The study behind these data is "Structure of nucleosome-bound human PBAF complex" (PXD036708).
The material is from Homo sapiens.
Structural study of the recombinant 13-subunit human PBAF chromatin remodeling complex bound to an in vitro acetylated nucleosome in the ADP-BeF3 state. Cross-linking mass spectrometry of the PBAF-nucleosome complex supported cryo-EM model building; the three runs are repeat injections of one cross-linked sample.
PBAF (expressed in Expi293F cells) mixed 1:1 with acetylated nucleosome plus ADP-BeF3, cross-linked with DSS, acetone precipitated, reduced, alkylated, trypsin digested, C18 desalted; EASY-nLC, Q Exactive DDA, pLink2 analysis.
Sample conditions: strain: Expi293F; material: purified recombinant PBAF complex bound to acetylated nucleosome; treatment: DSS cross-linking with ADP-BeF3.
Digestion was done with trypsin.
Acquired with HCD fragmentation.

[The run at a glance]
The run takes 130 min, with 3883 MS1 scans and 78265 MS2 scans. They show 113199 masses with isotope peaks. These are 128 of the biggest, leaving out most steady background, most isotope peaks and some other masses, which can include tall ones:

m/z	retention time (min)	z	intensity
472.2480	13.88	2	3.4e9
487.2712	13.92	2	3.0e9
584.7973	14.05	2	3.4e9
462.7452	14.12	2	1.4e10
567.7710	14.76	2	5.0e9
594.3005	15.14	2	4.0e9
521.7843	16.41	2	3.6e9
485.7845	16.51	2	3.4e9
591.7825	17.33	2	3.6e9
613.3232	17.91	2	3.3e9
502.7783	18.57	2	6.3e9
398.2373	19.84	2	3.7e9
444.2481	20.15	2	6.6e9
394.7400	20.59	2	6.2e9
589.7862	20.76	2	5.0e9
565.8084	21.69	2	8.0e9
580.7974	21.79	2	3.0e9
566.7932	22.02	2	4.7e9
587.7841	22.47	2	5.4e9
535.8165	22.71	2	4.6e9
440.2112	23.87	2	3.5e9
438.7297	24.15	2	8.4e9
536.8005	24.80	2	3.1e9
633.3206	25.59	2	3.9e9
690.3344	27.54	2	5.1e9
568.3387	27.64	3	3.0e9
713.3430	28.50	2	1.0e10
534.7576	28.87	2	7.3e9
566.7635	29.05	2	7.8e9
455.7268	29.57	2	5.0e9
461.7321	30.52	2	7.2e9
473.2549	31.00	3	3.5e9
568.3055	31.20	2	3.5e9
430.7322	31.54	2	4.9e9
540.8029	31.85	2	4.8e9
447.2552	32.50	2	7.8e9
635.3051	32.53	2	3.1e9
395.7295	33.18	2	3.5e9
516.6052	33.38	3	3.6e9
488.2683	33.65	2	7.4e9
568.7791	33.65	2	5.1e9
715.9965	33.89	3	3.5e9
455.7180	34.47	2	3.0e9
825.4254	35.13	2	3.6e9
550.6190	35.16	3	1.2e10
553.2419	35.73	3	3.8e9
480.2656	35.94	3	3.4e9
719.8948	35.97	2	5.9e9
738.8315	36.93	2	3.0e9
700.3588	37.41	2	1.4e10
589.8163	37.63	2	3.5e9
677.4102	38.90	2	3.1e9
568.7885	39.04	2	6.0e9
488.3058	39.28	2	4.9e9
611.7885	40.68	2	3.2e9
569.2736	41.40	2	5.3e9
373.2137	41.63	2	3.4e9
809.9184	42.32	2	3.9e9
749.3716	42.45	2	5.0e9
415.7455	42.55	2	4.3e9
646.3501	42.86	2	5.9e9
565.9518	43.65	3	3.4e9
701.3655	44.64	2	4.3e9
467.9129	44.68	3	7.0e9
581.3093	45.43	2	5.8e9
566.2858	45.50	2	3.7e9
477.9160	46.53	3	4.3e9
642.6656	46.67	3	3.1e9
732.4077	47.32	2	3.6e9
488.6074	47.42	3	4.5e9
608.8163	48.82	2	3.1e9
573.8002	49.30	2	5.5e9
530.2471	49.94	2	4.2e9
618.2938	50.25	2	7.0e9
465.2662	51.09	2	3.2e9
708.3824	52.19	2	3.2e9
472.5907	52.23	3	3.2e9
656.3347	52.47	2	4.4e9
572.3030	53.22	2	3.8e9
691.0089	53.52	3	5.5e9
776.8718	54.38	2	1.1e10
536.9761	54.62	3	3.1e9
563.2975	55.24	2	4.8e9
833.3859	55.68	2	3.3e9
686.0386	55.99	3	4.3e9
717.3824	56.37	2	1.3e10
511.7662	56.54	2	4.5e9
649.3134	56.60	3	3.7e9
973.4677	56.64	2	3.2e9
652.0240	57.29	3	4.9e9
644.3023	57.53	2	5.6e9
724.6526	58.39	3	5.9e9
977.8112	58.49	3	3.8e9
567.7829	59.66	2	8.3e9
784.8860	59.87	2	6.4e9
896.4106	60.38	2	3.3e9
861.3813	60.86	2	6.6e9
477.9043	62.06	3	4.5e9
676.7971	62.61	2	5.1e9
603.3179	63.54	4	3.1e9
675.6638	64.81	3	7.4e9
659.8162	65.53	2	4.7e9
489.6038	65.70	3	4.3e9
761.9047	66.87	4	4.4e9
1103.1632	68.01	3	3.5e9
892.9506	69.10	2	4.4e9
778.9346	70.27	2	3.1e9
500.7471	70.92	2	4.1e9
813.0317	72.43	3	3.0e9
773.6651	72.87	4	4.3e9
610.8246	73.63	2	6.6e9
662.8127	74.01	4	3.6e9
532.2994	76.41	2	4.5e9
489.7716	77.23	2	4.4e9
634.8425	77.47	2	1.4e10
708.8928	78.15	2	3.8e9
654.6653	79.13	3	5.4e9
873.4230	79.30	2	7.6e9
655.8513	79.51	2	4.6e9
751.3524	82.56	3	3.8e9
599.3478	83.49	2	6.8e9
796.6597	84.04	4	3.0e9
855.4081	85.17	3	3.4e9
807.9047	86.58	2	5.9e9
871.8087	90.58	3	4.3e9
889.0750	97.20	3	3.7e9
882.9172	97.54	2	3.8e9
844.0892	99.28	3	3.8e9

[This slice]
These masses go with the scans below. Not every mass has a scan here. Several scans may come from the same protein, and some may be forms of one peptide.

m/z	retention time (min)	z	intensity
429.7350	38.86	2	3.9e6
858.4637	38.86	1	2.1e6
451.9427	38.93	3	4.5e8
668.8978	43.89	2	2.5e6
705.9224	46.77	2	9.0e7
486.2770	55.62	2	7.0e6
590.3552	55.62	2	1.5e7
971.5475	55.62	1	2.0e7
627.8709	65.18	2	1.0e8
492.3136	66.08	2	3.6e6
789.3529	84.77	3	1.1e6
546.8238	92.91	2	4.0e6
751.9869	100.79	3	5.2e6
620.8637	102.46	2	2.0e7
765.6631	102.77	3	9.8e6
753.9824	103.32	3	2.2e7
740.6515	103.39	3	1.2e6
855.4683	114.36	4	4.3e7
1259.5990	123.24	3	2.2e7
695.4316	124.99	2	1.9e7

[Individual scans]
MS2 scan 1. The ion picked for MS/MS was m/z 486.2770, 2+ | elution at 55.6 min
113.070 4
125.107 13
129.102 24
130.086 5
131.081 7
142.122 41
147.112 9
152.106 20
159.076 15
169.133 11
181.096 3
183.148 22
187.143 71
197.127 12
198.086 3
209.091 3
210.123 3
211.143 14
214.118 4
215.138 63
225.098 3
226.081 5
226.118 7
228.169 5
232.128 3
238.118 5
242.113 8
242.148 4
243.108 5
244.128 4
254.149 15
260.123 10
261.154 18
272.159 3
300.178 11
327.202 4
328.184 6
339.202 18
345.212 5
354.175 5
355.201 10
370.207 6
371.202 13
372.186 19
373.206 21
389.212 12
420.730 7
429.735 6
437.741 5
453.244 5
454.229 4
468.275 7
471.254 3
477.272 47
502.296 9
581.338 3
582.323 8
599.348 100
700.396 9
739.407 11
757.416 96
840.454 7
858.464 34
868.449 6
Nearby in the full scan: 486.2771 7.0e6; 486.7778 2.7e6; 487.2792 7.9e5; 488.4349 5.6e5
Explained peaks: y1 = 147.112 | y2 = 261.154 | y3 = 389.212 | y4 = 502.296 | y5 = 599.348 | y5^2+ = 300.178 | y6 = 700.396 | y7 = 757.416 | y8 = 858.464 | y8^2+ = 429.735 | b2 = 215.138 | b3 = 272.159 | b4 = 373.206 | y1-18 = 129.102 | y1-17 = 130.086 | y2-17 = 244.128 | y3-18 = 371.202 | y3-17 = 372.186 | y5-17 = 582.323 | y7-18 = 739.407 | y7-18^2+ = 370.207 | y8-18 = 840.454 | y8-18^2+ = 420.730 | b2-18 = 197.127 | b3-18 = 254.149 | a2 = 187.143 | a4 = 345.212 | precursor-18^2+ = 477.272 | internal-TG-28 = 131.081 | internal-TG = 159.076 | internal-PL-28 = 183.148 | internal-PL = 211.143 | internal-TGT-18 = 242.113 | internal-LQ = 242.148 | internal-QN = 243.108 | internal-TGT = 260.123 | internal-PLQ = 339.202 | internal-PLQN = 453.244
Best hit: LTGTPLQNK
Posterior probability: 99%
Protein: SWI/SNF-related matrix-associated actin-dependent regulator of chromatin subfamily A member 4 (SMARCA4, P51532) (or a close relative)

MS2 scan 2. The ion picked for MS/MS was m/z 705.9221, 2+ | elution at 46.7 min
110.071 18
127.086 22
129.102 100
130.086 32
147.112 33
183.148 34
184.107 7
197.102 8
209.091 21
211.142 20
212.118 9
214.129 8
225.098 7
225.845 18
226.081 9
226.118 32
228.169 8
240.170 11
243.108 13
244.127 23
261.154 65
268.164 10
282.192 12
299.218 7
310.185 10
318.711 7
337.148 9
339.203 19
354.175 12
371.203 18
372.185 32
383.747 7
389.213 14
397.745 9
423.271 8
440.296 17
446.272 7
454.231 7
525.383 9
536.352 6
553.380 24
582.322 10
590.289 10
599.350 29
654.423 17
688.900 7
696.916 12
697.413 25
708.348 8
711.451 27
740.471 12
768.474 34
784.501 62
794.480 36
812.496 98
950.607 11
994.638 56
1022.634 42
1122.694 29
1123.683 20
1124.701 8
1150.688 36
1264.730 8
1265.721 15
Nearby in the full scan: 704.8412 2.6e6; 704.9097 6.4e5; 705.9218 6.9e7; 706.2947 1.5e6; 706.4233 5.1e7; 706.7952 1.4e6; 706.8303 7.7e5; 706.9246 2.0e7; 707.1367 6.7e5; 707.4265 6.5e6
Explained peaks: y1 = 147.112 | y2 = 261.154 | y3 = 389.213 | y5 = 599.350 | b1 = 214.129 | b3 = 440.296 | b4 = 553.380 | b5 = 654.423 | b6 = 711.451 | b7 = 812.496 | b9 = 1022.634 | b10 = 1150.688 | b11 = 1264.730 | y1-18 = 129.102 | y1-17 = 130.086 | y2-17 = 244.127 | y3-18 = 371.203 | y3-17 = 372.185 | y5-17 = 582.322 | b2-17 = 310.185 | b3-17 = 423.271 | b4-17 = 536.352 | b7-18 = 794.480 | b7-18^2+ = 397.745 | b8-18^2+ = 446.272 | a2 = 299.218 | a4 = 525.383 | a7 = 784.501 | a9 = 994.638 | a10 = 1122.694 | precursor-18^2+ = 696.916 | precursor-17^2+ = 697.413 | internal-PL-28 = 183.148 | internal-PL = 211.142 | internal-QN = 243.108 | internal-PLQ = 339.203
Best hit: (cam)-RILLTGTPLQNK
Posterior probability: 45%
Could also be: (cam)-RLLLTGTPLQNK [45%]
Leucine and isoleucine cannot be told apart here.
Protein: SWI/SNF-related matrix-associated actin-dependent regulator of chromatin subfamily A member 4 (SMARCA4, P51532) (or a close relative)

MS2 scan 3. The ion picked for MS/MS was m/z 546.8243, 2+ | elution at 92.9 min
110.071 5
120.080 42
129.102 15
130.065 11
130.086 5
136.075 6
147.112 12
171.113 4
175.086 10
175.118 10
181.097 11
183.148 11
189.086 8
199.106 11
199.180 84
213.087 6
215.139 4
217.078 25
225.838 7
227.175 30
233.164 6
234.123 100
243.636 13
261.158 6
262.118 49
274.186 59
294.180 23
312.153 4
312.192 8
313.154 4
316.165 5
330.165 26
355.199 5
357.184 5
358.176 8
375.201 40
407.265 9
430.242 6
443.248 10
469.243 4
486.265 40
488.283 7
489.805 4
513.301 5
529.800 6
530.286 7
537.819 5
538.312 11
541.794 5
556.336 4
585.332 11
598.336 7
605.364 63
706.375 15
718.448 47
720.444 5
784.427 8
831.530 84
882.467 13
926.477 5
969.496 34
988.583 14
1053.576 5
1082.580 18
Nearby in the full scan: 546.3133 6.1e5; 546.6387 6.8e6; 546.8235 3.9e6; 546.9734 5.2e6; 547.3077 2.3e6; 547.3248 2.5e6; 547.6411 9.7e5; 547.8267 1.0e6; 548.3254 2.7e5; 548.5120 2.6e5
Explained peaks: y1 = 147.112 | y2 = 294.180 | y3 = 407.265 | y5 = 605.364 | y6 = 718.448 | y7 = 831.530 | y8^2+ = 489.805 | b2 = 262.118 | b3 = 375.201 | b4 = 488.283 | b5 = 585.332 | y1-18 = 129.102 | y1-17 = 130.086 | b3-17 = 358.176 | a2 = 234.123 | precursor-18^2+ = 537.819 | precursor-17^2+ = 538.312 | internal-PT-28 = 171.113 | internal-PT-18 = 181.097 | internal-PT = 199.106 | internal-LL-28 = 199.180 | internal-TI = 215.139 | internal-LL = 227.175 | internal-FL-28 = 233.164 | internal-FL = 261.158 | internal-LPT = 312.192 | immonium F = 120.080
Best hit: NFLLPTIFK
Posterior probability: 99%
Protein: SWI/SNF-related matrix-associated actin-dependent regulator of chromatin subfamily A member 4 (SMARCA4, P51532) (or a close relative)

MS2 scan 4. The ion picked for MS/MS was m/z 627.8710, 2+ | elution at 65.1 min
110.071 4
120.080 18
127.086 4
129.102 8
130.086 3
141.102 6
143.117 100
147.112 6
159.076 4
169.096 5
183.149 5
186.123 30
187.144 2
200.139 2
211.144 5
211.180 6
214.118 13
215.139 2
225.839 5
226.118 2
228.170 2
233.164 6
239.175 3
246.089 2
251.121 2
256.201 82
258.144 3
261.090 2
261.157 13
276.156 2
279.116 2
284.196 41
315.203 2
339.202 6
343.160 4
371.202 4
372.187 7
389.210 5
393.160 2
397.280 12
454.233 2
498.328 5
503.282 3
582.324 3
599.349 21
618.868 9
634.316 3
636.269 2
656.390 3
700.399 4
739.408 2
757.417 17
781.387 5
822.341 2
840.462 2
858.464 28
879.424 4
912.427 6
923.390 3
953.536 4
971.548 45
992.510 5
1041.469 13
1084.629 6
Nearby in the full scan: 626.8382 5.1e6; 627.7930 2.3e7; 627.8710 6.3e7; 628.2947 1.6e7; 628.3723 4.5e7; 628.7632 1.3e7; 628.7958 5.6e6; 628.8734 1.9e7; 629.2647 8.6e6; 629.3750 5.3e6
Explained peaks: y1 = 147.112 | y2 = 261.157 | y3 = 389.210 | y5 = 599.349 | y6 = 700.399 | y7 = 757.417 | y8 = 858.464 | y9 = 971.548 | y10 = 1084.629 | b2 = 284.196 | b3 = 397.280 | b4 = 498.328 | b6 = 656.390 | y1-18 = 129.102 | y1-17 = 130.086 | y3-18 = 371.202 | y3-17 = 372.187 | y5-17 = 582.324 | y7-18 = 739.408 | y8-18 = 840.462 | y9-18 = 953.536 | a1 = 143.117 | a2 = 256.201 | precursor-18^2+ = 618.868 | internal-TG = 159.076 | internal-PL-28 = 183.149 | internal-LT-28 = 187.144 | internal-PL = 211.144 | internal-LT = 215.139 | internal-PLQ = 339.202
Best hit: (cam)-ILLTGTPLQNK
Posterior probability: 45%
Could also be: (cam)-LLLTGTPLQNK [45%]
Leucine and isoleucine cannot be told apart here.
Protein: SWI/SNF-related matrix-associated actin-dependent regulator of chromatin subfamily A member 4 (SMARCA4, P51532) (or a close relative)

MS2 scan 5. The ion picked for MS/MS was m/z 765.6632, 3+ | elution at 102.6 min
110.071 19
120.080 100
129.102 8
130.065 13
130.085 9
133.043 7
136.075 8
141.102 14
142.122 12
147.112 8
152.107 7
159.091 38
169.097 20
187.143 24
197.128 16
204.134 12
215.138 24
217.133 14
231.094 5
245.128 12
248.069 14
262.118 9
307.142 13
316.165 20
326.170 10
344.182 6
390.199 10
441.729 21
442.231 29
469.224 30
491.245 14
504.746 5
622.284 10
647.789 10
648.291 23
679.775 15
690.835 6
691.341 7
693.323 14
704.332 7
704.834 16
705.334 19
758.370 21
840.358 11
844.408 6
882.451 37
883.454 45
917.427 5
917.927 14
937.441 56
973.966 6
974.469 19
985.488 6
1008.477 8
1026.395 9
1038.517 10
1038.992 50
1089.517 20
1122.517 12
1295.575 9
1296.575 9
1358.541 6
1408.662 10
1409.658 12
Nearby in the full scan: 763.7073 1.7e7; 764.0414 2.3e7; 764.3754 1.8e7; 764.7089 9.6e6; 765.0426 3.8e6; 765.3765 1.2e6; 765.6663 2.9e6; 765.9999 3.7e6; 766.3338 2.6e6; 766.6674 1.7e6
Explained peaks: y1 = 147.112 | y3 = 390.199 | y4 = 491.245 | y5 = 622.284 | y6 = 693.323 | y8 = 937.441 | y8^2+ = 469.224 | y9 = 1008.477 | y9^2+ = 504.746 | y10 = 1122.517 | b2 = 248.069 | b8 = 1026.395 | b11 = 1358.541 | y1-18 = 129.102 | y1-17 = 130.085 | internal-APF = 316.165 | immonium F = 120.080 | immonium C(cam) = 133.043 | immonium W = 159.091
Best hit: SC(cam)STFEQWFNAPFAMTGE(cam)K
Posterior probability: 70%
Protein: SWI/SNF-related matrix-associated actin-dependent regulator of chromatin subfamily A member 4 (SMARCA4, P51532), if the peptide is right

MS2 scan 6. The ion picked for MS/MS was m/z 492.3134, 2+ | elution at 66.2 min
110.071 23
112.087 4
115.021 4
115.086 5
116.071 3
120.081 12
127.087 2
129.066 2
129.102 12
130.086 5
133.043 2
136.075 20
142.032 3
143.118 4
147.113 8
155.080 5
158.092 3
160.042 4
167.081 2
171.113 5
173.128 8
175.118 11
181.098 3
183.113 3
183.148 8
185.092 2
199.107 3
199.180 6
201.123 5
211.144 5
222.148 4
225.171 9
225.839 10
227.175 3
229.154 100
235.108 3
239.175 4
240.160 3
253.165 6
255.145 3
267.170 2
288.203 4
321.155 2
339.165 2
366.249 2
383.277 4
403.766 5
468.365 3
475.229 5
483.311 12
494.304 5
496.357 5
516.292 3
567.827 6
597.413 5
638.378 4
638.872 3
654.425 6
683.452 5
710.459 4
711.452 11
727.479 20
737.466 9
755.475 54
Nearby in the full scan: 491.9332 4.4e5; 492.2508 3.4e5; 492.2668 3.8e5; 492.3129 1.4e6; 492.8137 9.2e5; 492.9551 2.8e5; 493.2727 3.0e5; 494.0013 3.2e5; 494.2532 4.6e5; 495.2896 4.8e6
Explained peaks: y2 = 229.154 | b3 = 383.277 | b4 = 496.357 | b5 = 597.413 | b6 = 654.425 | b7 = 755.475 | y2-18 = 211.144 | b2-17 = 253.165 | b3-17 = 366.249 | b7-18 = 737.466 | a4 = 468.365 | a7 = 727.479 | precursor-18^2+ = 483.311 | internal-TP-28 = 171.113 | internal-TP-18 = 181.098 | internal-TP = 199.107 | internal-IL-28 = 199.180 | internal-IL = 227.175 | immonium R-17 = 112.087
Best hit: RILLTGTPL
Posterior probability: 30%
Could also be: RLLLTGTPI [30%]; RLLLTGTPL [30%]
Leucine and isoleucine cannot be told apart here.
Protein: SWI/SNF-related matrix-associated actin-dependent regulator of chromatin subfamily A member 4 (SMARCA4, P51532) (or a close relative)

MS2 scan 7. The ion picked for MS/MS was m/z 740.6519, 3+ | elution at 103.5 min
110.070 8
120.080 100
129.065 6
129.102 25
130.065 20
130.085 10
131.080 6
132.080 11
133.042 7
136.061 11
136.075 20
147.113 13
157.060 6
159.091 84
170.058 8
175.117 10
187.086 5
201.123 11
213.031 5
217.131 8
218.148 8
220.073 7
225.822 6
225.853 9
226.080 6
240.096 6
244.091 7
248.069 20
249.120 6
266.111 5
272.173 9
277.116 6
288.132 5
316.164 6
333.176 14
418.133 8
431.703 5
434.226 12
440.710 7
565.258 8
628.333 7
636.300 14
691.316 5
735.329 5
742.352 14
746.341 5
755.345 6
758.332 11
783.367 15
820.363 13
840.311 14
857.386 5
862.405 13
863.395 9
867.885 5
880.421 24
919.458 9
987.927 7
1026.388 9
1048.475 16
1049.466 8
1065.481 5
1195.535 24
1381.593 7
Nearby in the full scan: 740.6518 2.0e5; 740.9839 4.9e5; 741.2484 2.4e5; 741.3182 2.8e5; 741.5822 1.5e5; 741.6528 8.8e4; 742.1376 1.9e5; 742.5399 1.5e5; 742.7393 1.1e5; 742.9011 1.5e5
Explained peaks: none made
Best hit: unknown

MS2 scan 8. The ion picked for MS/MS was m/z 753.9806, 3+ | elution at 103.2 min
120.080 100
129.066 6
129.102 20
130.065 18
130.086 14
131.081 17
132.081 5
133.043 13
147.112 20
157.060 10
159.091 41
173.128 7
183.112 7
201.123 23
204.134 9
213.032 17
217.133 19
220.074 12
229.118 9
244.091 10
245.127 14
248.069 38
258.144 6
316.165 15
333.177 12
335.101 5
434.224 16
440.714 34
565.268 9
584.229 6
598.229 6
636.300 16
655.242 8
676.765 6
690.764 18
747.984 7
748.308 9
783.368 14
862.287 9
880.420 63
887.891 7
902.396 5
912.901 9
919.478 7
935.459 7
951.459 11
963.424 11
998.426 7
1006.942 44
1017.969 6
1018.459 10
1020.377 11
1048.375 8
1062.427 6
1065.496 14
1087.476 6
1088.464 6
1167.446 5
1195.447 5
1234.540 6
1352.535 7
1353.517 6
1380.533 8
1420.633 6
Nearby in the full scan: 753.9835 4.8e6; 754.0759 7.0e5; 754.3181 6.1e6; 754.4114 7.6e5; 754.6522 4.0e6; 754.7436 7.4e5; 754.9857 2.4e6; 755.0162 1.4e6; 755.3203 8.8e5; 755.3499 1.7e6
Explained peaks: y1 = 147.112 | y3 = 333.177 | y4 = 434.224 | y5 = 565.268 | y6 = 636.300 | y7 = 783.368 | y8 = 880.420 | y8^2+ = 440.714 | y9 = 951.459 | y10 = 1065.496 | y15^2+ = 912.901 | y16^2+ = 963.424 | y17^2+ = 1006.942 | b2 = 248.069 | b3 = 335.101 | b8 = 1048.375 | b9 = 1195.447 | b11 = 1380.533 | y1-18 = 129.102 | y1-17 = 130.086 | y2-18 = 258.144 | y17-17^2+ = 998.426 | a2 = 220.074 | a8 = 1020.377 | a9 = 1167.446 | a11 = 1352.535 | precursor-18^3+ = 747.984 | precursor-17^3+ = 748.308 | internal-PF-28 = 217.133 | internal-PF = 245.127 | internal-APF = 316.165 | immonium F = 120.080 | immonium C(cam) = 133.043 | immonium W = 159.091
Best hit: SC(cam)STFEQWFNAPFAMTGEK + a sodium ion in place of a proton (+21.982 Da) (site open)
Posterior probability: 90%
Protein: SWI/SNF-related matrix-associated actin-dependent regulator of chromatin subfamily A member 4 (SMARCA4, P51532)

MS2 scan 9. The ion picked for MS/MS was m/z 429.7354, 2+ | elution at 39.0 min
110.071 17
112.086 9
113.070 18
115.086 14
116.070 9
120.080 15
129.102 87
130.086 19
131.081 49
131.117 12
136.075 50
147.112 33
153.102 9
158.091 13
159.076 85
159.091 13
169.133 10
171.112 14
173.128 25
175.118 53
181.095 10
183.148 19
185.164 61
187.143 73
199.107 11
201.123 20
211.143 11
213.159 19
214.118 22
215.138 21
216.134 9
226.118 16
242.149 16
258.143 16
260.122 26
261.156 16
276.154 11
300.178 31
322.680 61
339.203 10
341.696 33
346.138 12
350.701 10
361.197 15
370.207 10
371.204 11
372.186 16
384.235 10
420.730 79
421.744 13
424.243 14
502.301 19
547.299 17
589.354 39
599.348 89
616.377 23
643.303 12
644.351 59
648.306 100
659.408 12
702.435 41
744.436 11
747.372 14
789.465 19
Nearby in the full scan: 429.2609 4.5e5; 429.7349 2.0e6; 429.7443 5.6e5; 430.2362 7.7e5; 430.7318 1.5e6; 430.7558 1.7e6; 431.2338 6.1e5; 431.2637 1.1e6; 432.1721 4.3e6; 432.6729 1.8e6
Against scan 1, the neutral mass is about 113.08 Da lighter. Recurring here: that scan's y1, y2, y4, y5 and y5^2+. Shifted by that mass: that scan's b3 to 159.076 (b2 here), b4 to 260.122 (b3 here).
Explained peaks: y1 = 147.112 | y2 = 261.156 | y4 = 502.301 | y5 = 599.348 | y5^2+ = 300.178 | y6^2+ = 350.701 | b2 = 159.076 | b3 = 260.122 | y1-18 = 129.102 | y1-17 = 130.086 | y3-18 = 371.204 | y3-17 = 372.186 | y6-18^2+ = 341.696 | y7-18^2+ = 370.207 | a2 = 131.081 | precursor-18^2+ = 420.730 | internal-PLQ = 339.203
Best hit: TGTPLQNK
Posterior probability: 95%
Protein: SWI/SNF-related matrix-associated actin-dependent regulator of chromatin subfamily A member 4 (SMARCA4, P51532) (or a close relative)

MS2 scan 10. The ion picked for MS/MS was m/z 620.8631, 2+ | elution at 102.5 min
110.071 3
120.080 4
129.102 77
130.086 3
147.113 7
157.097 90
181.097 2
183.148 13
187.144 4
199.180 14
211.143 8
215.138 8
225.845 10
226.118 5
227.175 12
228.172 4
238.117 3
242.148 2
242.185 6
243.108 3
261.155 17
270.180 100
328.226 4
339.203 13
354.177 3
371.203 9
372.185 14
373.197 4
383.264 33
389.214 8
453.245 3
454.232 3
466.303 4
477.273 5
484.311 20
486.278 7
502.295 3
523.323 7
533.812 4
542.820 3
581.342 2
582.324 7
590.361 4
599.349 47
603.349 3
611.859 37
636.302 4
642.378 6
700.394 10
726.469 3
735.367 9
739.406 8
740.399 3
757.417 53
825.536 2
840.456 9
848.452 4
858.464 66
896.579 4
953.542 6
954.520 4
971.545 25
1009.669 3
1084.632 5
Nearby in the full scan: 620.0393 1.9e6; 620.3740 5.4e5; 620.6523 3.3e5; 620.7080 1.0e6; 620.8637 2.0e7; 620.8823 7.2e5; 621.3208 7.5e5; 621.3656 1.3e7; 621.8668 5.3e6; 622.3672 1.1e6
Explained peaks: y1 = 147.113 | y2 = 261.155 | y3 = 389.214 | y4 = 502.295 | y5 = 599.349 | y6 = 700.394 | y7 = 757.417 | y8 = 858.464 | y9 = 971.545 | y9^2+ = 486.278 | y10 = 1084.632 | y10^2+ = 542.820 | b1 = 157.097 | b2 = 270.180 | b3 = 383.264 | b4 = 484.311 | b6 = 642.378 | y1-17 = 130.086 | y3-18 = 371.203 | y3-17 = 372.185 | y5-17 = 582.324 | y7-18 = 739.406 | y8-18 = 840.456 | y9-18 = 953.542 | y9-17 = 954.520 | y9-18^2+ = 477.273 | y10-18^2+ = 533.812 | b4-18 = 466.303 | b5-18 = 523.323 | a1 = 129.102 | a2 = 242.185 | precursor-18^2+ = 611.859 | internal-PL-28 = 183.148 | internal-LT-28 = 187.144 | internal-LL-28 = 199.180 | internal-PL = 211.143 | internal-LT = 215.138 | internal-LL = 227.175 | internal-LQ = 242.148 | internal-QN = 243.108 | internal-PLQ = 339.203 | internal-PLQN = 453.245
Best hit: (carb)-ILLTGTPLQNK
Posterior probability: 45%
Could also be: (carb)-LLLTGTPLQNK [45%]
Leucine and isoleucine cannot be told apart here.
Protein: SWI/SNF-related matrix-associated actin-dependent regulator of chromatin subfamily A member 4 (SMARCA4, P51532) (or a close relative)

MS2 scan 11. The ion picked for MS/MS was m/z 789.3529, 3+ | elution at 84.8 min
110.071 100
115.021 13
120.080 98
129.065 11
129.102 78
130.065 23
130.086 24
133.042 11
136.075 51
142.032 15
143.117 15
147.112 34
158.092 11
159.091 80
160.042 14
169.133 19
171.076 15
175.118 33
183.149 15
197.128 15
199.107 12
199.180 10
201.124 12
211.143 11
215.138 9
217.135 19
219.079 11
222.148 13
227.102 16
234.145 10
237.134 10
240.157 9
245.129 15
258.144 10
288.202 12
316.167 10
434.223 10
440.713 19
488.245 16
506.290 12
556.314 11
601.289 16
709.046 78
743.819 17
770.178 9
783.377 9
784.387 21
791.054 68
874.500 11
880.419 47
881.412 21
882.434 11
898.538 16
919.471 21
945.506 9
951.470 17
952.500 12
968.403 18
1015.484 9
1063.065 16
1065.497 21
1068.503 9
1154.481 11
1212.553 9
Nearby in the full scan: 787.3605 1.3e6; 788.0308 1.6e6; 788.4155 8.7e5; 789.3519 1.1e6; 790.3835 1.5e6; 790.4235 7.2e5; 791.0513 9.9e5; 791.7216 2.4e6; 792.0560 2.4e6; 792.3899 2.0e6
Compared with scan 8, the neutral mass is about 106.12 Da heavier. Recurring here: that scan's y1, y4, y7, y8, y8^2+, y9 and y10. Shifted by that mass: that scan's b8 to 1154.481 (b9 here).
Explained peaks: y1 = 147.112 | y4 = 434.223 | y7 = 783.377 | y8 = 880.419 | y8^2+ = 440.713 | y9 = 951.470 | y10 = 1065.497 | y11 = 1212.553 | b8 = 968.403 | b9 = 1154.481 | b12^2+ = 743.819 | y1-18 = 129.102 | y1-17 = 130.086 | y2-18 = 258.144 | y2-17^2+ = 130.065 | b2-17 = 199.107 | immonium F = 120.080 | immonium C(cam) = 133.042 | immonium W = 159.091
Best hit: KSC(cam)STFEQWFNAPFAMTGEK
Posterior probability: 90%
Protein: SWI/SNF-related matrix-associated actin-dependent regulator of chromatin subfamily A member 4 (SMARCA4, P51532)

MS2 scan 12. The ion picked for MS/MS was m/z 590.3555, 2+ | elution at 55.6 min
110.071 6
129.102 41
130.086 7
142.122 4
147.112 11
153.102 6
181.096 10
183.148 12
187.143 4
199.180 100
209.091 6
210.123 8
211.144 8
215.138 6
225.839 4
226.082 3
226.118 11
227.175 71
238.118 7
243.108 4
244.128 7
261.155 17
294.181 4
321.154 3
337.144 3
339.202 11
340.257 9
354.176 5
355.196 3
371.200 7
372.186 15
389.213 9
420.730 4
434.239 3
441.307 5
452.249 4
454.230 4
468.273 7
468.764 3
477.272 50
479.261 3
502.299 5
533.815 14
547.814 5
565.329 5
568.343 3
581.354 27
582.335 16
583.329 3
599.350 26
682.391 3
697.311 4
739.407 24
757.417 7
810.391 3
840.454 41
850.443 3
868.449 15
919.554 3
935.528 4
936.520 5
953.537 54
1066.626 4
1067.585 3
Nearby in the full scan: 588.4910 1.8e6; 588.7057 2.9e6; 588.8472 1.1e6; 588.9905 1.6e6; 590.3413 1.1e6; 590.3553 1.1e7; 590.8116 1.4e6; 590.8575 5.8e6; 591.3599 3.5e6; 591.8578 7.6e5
Explained peaks: y1 = 147.112 | y2 = 261.155 | y3 = 389.213 | y4 = 502.299 | y5 = 599.350 | y6 = 682.391 | y7 = 739.407 | y8 = 840.454 | y8^2+ = 420.730 | y9 = 953.537 | y9^2+ = 477.272 | y10 = 1066.626 | y10^2+ = 533.815 | b2 = 227.175 | b3 = 340.257 | b4 = 441.307 | b9 = 919.554 | y1-18 = 129.102 | y1-17 = 130.086 | y2-17 = 244.128 | y3-18 = 371.200 | y3-17 = 372.186 | y9-18 = 935.528 | y9-17 = 936.520 | y9-17^2+ = 468.764 | a2 = 199.180 | internal-T(-h2o)P-28 = 153.102 | internal-T(-h2o)P = 181.096 | internal-PL-28 = 183.148 | internal-LT-28 = 187.143 | internal-PL = 211.144 | internal-LT = 215.138 | internal-GT(-h2o)P = 238.118 | internal-QN = 243.108 | internal-T(-h2o)PL = 294.181 | internal-PLQ = 339.202 | internal-LTGT(-h2o) = 355.196
Best hit: ILLTGT(-h2o)PLQNK
Posterior probability: 45%
Could also be: LLLTGT(-h2o)PLQNK [45%]
Leucine and isoleucine cannot be told apart here.
Protein: SWI/SNF-related matrix-associated actin-dependent regulator of chromatin subfamily A member 4 (SMARCA4, P51532) (or a close relative)

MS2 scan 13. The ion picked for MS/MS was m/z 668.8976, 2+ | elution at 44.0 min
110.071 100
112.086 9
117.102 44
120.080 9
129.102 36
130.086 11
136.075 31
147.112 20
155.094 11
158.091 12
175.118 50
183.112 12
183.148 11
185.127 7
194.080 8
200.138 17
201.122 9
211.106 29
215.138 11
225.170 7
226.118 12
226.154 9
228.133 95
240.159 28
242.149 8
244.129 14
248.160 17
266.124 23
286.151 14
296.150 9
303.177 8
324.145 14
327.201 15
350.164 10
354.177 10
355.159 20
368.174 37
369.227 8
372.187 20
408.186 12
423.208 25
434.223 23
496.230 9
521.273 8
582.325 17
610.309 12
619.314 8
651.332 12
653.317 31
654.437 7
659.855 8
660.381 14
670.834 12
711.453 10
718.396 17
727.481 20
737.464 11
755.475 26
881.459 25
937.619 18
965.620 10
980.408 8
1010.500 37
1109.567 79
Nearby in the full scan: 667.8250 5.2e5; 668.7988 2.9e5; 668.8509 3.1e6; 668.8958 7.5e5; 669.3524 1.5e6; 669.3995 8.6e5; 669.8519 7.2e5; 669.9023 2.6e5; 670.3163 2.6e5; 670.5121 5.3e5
Explained peaks: y1 = 147.112 | y2 = 244.129 | y3 = 372.187 | y5 = 582.325 | b6 = 654.437 | b7 = 755.475 | b9 = 965.620 | y1-18 = 129.102 | y1-17 = 130.086 | y2-18 = 226.118 | y3-18 = 354.177 | y3-17 = 355.159 | b7-18 = 737.464 | a7 = 727.481 | a9 = 937.619 | precursor-17^2+ = 660.381 | immonium R-17 = 112.086
Best hit: RILLTGTPLQN(-nh3)K
Posterior probability: 20%
Could also be: RLLLTGTPLQN(-nh3)K [20%]
Leucine and isoleucine cannot be told apart here.
Protein: SWI/SNF-related matrix-associated actin-dependent regulator of chromatin subfamily A member 4 (SMARCA4, P51532) (or a close relative), if the peptide is right

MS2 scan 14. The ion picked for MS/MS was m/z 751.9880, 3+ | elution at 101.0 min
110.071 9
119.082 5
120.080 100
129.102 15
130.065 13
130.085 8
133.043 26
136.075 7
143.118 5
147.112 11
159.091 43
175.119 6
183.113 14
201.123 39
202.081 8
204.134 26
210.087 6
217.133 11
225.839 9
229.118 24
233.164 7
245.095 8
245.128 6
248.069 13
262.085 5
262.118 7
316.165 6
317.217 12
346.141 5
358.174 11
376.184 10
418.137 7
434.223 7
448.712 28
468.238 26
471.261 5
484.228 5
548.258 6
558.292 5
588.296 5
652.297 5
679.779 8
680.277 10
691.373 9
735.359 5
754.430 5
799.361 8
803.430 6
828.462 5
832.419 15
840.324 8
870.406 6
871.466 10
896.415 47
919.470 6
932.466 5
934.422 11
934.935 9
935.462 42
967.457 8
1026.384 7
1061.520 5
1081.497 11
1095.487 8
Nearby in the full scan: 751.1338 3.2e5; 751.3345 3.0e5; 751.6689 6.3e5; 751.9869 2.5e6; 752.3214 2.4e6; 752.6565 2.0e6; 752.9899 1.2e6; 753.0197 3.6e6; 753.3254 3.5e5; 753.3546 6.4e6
Relative to scan 8, the neutral mass is about 5.98 Da lighter. Shared peaks include scan 8's b2, y1 and y4.
Explained peaks: y1 = 147.112 | y4 = 434.223 | y6 = 652.297 | y7 = 799.361 | y8 = 896.415 | y8^2+ = 448.712 | y9 = 967.457 | y9^2+ = 484.228 | y10 = 1081.497 | b2 = 248.069 | b7 = 840.324 | b8 = 1026.384 | y1-18 = 129.102 | y1-17 = 130.085 | y6-64 = 588.296 | y8-64 = 832.419 | b4-18 = 418.137 | internal-APF = 316.165 | immonium F = 120.080 | immonium C(cam) = 133.043 | immonium W = 159.091
Best hit: SC(cam)STFEQWFNAPFAM(ox)TGEK
Posterior probability: 98%
Protein: SWI/SNF-related matrix-associated actin-dependent regulator of chromatin subfamily A member 4 (SMARCA4, P51532)

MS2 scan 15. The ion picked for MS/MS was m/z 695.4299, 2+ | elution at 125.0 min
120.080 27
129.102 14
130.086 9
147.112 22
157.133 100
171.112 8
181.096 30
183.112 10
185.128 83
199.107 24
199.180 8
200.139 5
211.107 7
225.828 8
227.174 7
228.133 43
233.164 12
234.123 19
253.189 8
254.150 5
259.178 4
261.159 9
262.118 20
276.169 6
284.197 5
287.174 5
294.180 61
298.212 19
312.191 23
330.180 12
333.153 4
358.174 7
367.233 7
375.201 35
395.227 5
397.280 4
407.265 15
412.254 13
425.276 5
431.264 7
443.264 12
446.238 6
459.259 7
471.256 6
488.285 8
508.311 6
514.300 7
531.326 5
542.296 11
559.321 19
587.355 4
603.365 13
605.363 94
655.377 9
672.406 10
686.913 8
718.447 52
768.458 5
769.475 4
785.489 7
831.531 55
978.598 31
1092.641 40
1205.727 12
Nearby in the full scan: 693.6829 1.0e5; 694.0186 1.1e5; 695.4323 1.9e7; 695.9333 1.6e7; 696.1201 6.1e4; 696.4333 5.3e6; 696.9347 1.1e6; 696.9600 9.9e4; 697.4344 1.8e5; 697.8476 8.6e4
Compared with scan 3, the neutral mass is about 297.21 Da heavier. Shared peaks include scan 3's y1, y2, y3, y5, y6 and y7. Moved by the same mass: scan 3's b2 to 559.321 (b5 here), b3 to 672.406 (b6 here), b4 to 785.489 (b7 here).
Explained peaks: y1 = 147.112 | y2 = 294.180 | y3 = 407.265 | y4 = 508.311 | y5 = 605.363 | y6 = 718.447 | y7 = 831.531 | y8 = 978.598 | y9 = 1092.641 | y10 = 1205.727 | y10^2+ = 603.365 | b2 = 185.128 | b3 = 298.212 | b4 = 412.254 | b5 = 559.321 | b6 = 672.406 | b7 = 785.489 | y1-18 = 129.102 | y1-17 = 130.086 | y2-18 = 276.169 | y5-18 = 587.355 | b4-17 = 395.227 | b5-17 = 542.296 | b6-17 = 655.377 | b7-17 = 768.458 | a2 = 157.133 | a5 = 531.326 | precursor-17^2+ = 686.913 | internal-PT-28 = 171.112 | internal-PT-18 = 181.096 | internal-PT = 199.107 | internal-LL-28 = 199.180 | internal-LN-28 = 200.139 | internal-LL = 227.174 | internal-LN = 228.133 | internal-FL-28 = 233.164 | internal-NF-28 = 234.123 | internal-FL = 261.159 | internal-NF = 262.118 | internal-LPT = 312.191 | internal-LNF = 375.201 | internal-LLPT = 425.276 | internal-PTIF = 459.259 | internal-LLNF = 488.285 | immonium F = 120.080
Best hit: ALLNFLLPTIFK
Posterior probability: 90%
Protein: SWI/SNF-related matrix-associated actin-dependent regulator of chromatin subfamily A member 4 (SMARCA4, P51532) (or a close relative)

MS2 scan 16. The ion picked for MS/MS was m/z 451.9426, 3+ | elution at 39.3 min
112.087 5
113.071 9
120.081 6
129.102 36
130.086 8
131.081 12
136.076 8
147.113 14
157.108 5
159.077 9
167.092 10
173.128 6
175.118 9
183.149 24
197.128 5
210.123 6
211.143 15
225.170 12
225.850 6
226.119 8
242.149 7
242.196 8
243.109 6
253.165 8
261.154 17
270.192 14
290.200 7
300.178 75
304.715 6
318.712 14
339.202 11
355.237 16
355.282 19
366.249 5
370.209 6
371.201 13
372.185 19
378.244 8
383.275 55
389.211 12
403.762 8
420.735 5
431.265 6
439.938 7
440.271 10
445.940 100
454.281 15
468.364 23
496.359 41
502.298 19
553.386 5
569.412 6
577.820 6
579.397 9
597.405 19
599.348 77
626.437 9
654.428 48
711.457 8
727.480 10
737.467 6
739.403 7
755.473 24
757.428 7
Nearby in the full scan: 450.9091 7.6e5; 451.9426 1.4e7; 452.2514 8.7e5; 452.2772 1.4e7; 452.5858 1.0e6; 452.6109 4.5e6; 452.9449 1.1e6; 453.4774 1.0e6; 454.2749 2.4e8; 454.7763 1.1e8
Explained peaks: y1 = 147.113 | y2 = 261.154 | y2^2+ = 131.081 | y3 = 389.211 | y4 = 502.298 | y5 = 599.348 | y5^2+ = 300.178 | y7 = 757.428 | b2 = 270.192 | b3 = 383.275 | b4 = 496.359 | b5 = 597.405 | b6 = 654.428 | b7 = 755.473 | b7^2+ = 378.244 | y1-18 = 129.102 | y1-17 = 130.086 | y3-18 = 371.201 | y3-17 = 372.185 | y7-18 = 739.403 | y7-18^2+ = 370.209 | y8-18^2+ = 420.735 | b2-17 = 253.165 | b3-17 = 366.249 | b5-18 = 579.397 | b5-18^2+ = 290.200 | b6-18^2+ = 318.712 | b7-18 = 737.467 | a2 = 242.196 | a3 = 355.282 | a4 = 468.364 | a5 = 569.412 | a6 = 626.437 | a7 = 727.480 | precursor-18^3+ = 445.940 | internal-TG = 159.077 | internal-PL-28 = 183.149 | internal-PL = 211.143 | internal-LQ = 242.149 | internal-QN = 243.109 | internal-PLQ = 339.202 | immonium R-17 = 112.087
Best hit: RILLTGTPLQNK
Posterior probability: 50%
Could also be: RLLLTGTPLQNK [50%]
Leucine and isoleucine cannot be told apart here.
Protein: SWI/SNF-related matrix-associated actin-dependent regulator of chromatin subfamily A member 4 (SMARCA4, P51532) (or a close relative)

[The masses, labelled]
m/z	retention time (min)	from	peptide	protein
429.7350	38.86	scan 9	TGTPLQNK	SMARCA4 (or a close relative)
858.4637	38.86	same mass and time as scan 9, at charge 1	TGTPLQNK	SMARCA4 (or a close relative)
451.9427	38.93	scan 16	RILLTGTPLQNK (I or L uncertain)	SMARCA4 (or a close relative)
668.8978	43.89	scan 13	RILLTGTPLQN(-nh3)K (only a guess)	SMARCA4 (or a close relative), if the peptide is right
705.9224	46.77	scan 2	(cam)-RILLTGTPLQNK (I or L uncertain)	SMARCA4 (or a close relative)
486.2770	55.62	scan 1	LTGTPLQNK	SMARCA4 (or a close relative)
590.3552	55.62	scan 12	ILLTGT(-h2o)PLQNK (I or L uncertain)	SMARCA4 (or a close relative)
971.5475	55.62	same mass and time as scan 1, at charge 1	LTGTPLQNK	SMARCA4 (or a close relative)
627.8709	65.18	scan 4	(cam)-ILLTGTPLQNK (I or L uncertain)	SMARCA4 (or a close relative)
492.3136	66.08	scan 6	RILLTGTPL (I or L uncertain)	SMARCA4 (or a close relative)
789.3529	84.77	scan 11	KSC(cam)STFEQWFNAPFAMTGEK	SMARCA4
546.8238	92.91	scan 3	NFLLPTIFK	SMARCA4 (or a close relative)
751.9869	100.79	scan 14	SC(cam)STFEQWFNAPFAM(ox)TGEK	SMARCA4
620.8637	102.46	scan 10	(carb)-ILLTGTPLQNK (I or L uncertain)	SMARCA4 (or a close relative)
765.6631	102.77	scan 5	SC(cam)STFEQWFNAPFAMTGE(cam)K (uncertain)	SMARCA4, if the peptide is right
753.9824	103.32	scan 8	SC(cam)STFEQWFNAPFAMTGEK plus a sodium ion in place of a proton (+21.982 Da), site not determined	SMARCA4
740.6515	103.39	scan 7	not assigned	-
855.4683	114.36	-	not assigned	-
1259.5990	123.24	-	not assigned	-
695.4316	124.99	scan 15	ALLNFLLPTIFK	SMARCA4 (or a close relative)

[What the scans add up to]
- Scans 1, 2, 3, 4, 6, 8, 9, 10, 11, 12, 14, 15 and 16: 9 peptides of SWI/SNF-related matrix-associated actin-dependent regulator of chromatin subfamily A member 4 (SMARCA4, P51532). These scans cover residues 906-917 and 923-953 of its 1647 residues. 7 of the peptides could also come from a close relative. Scans 5 and 13 may belong here too.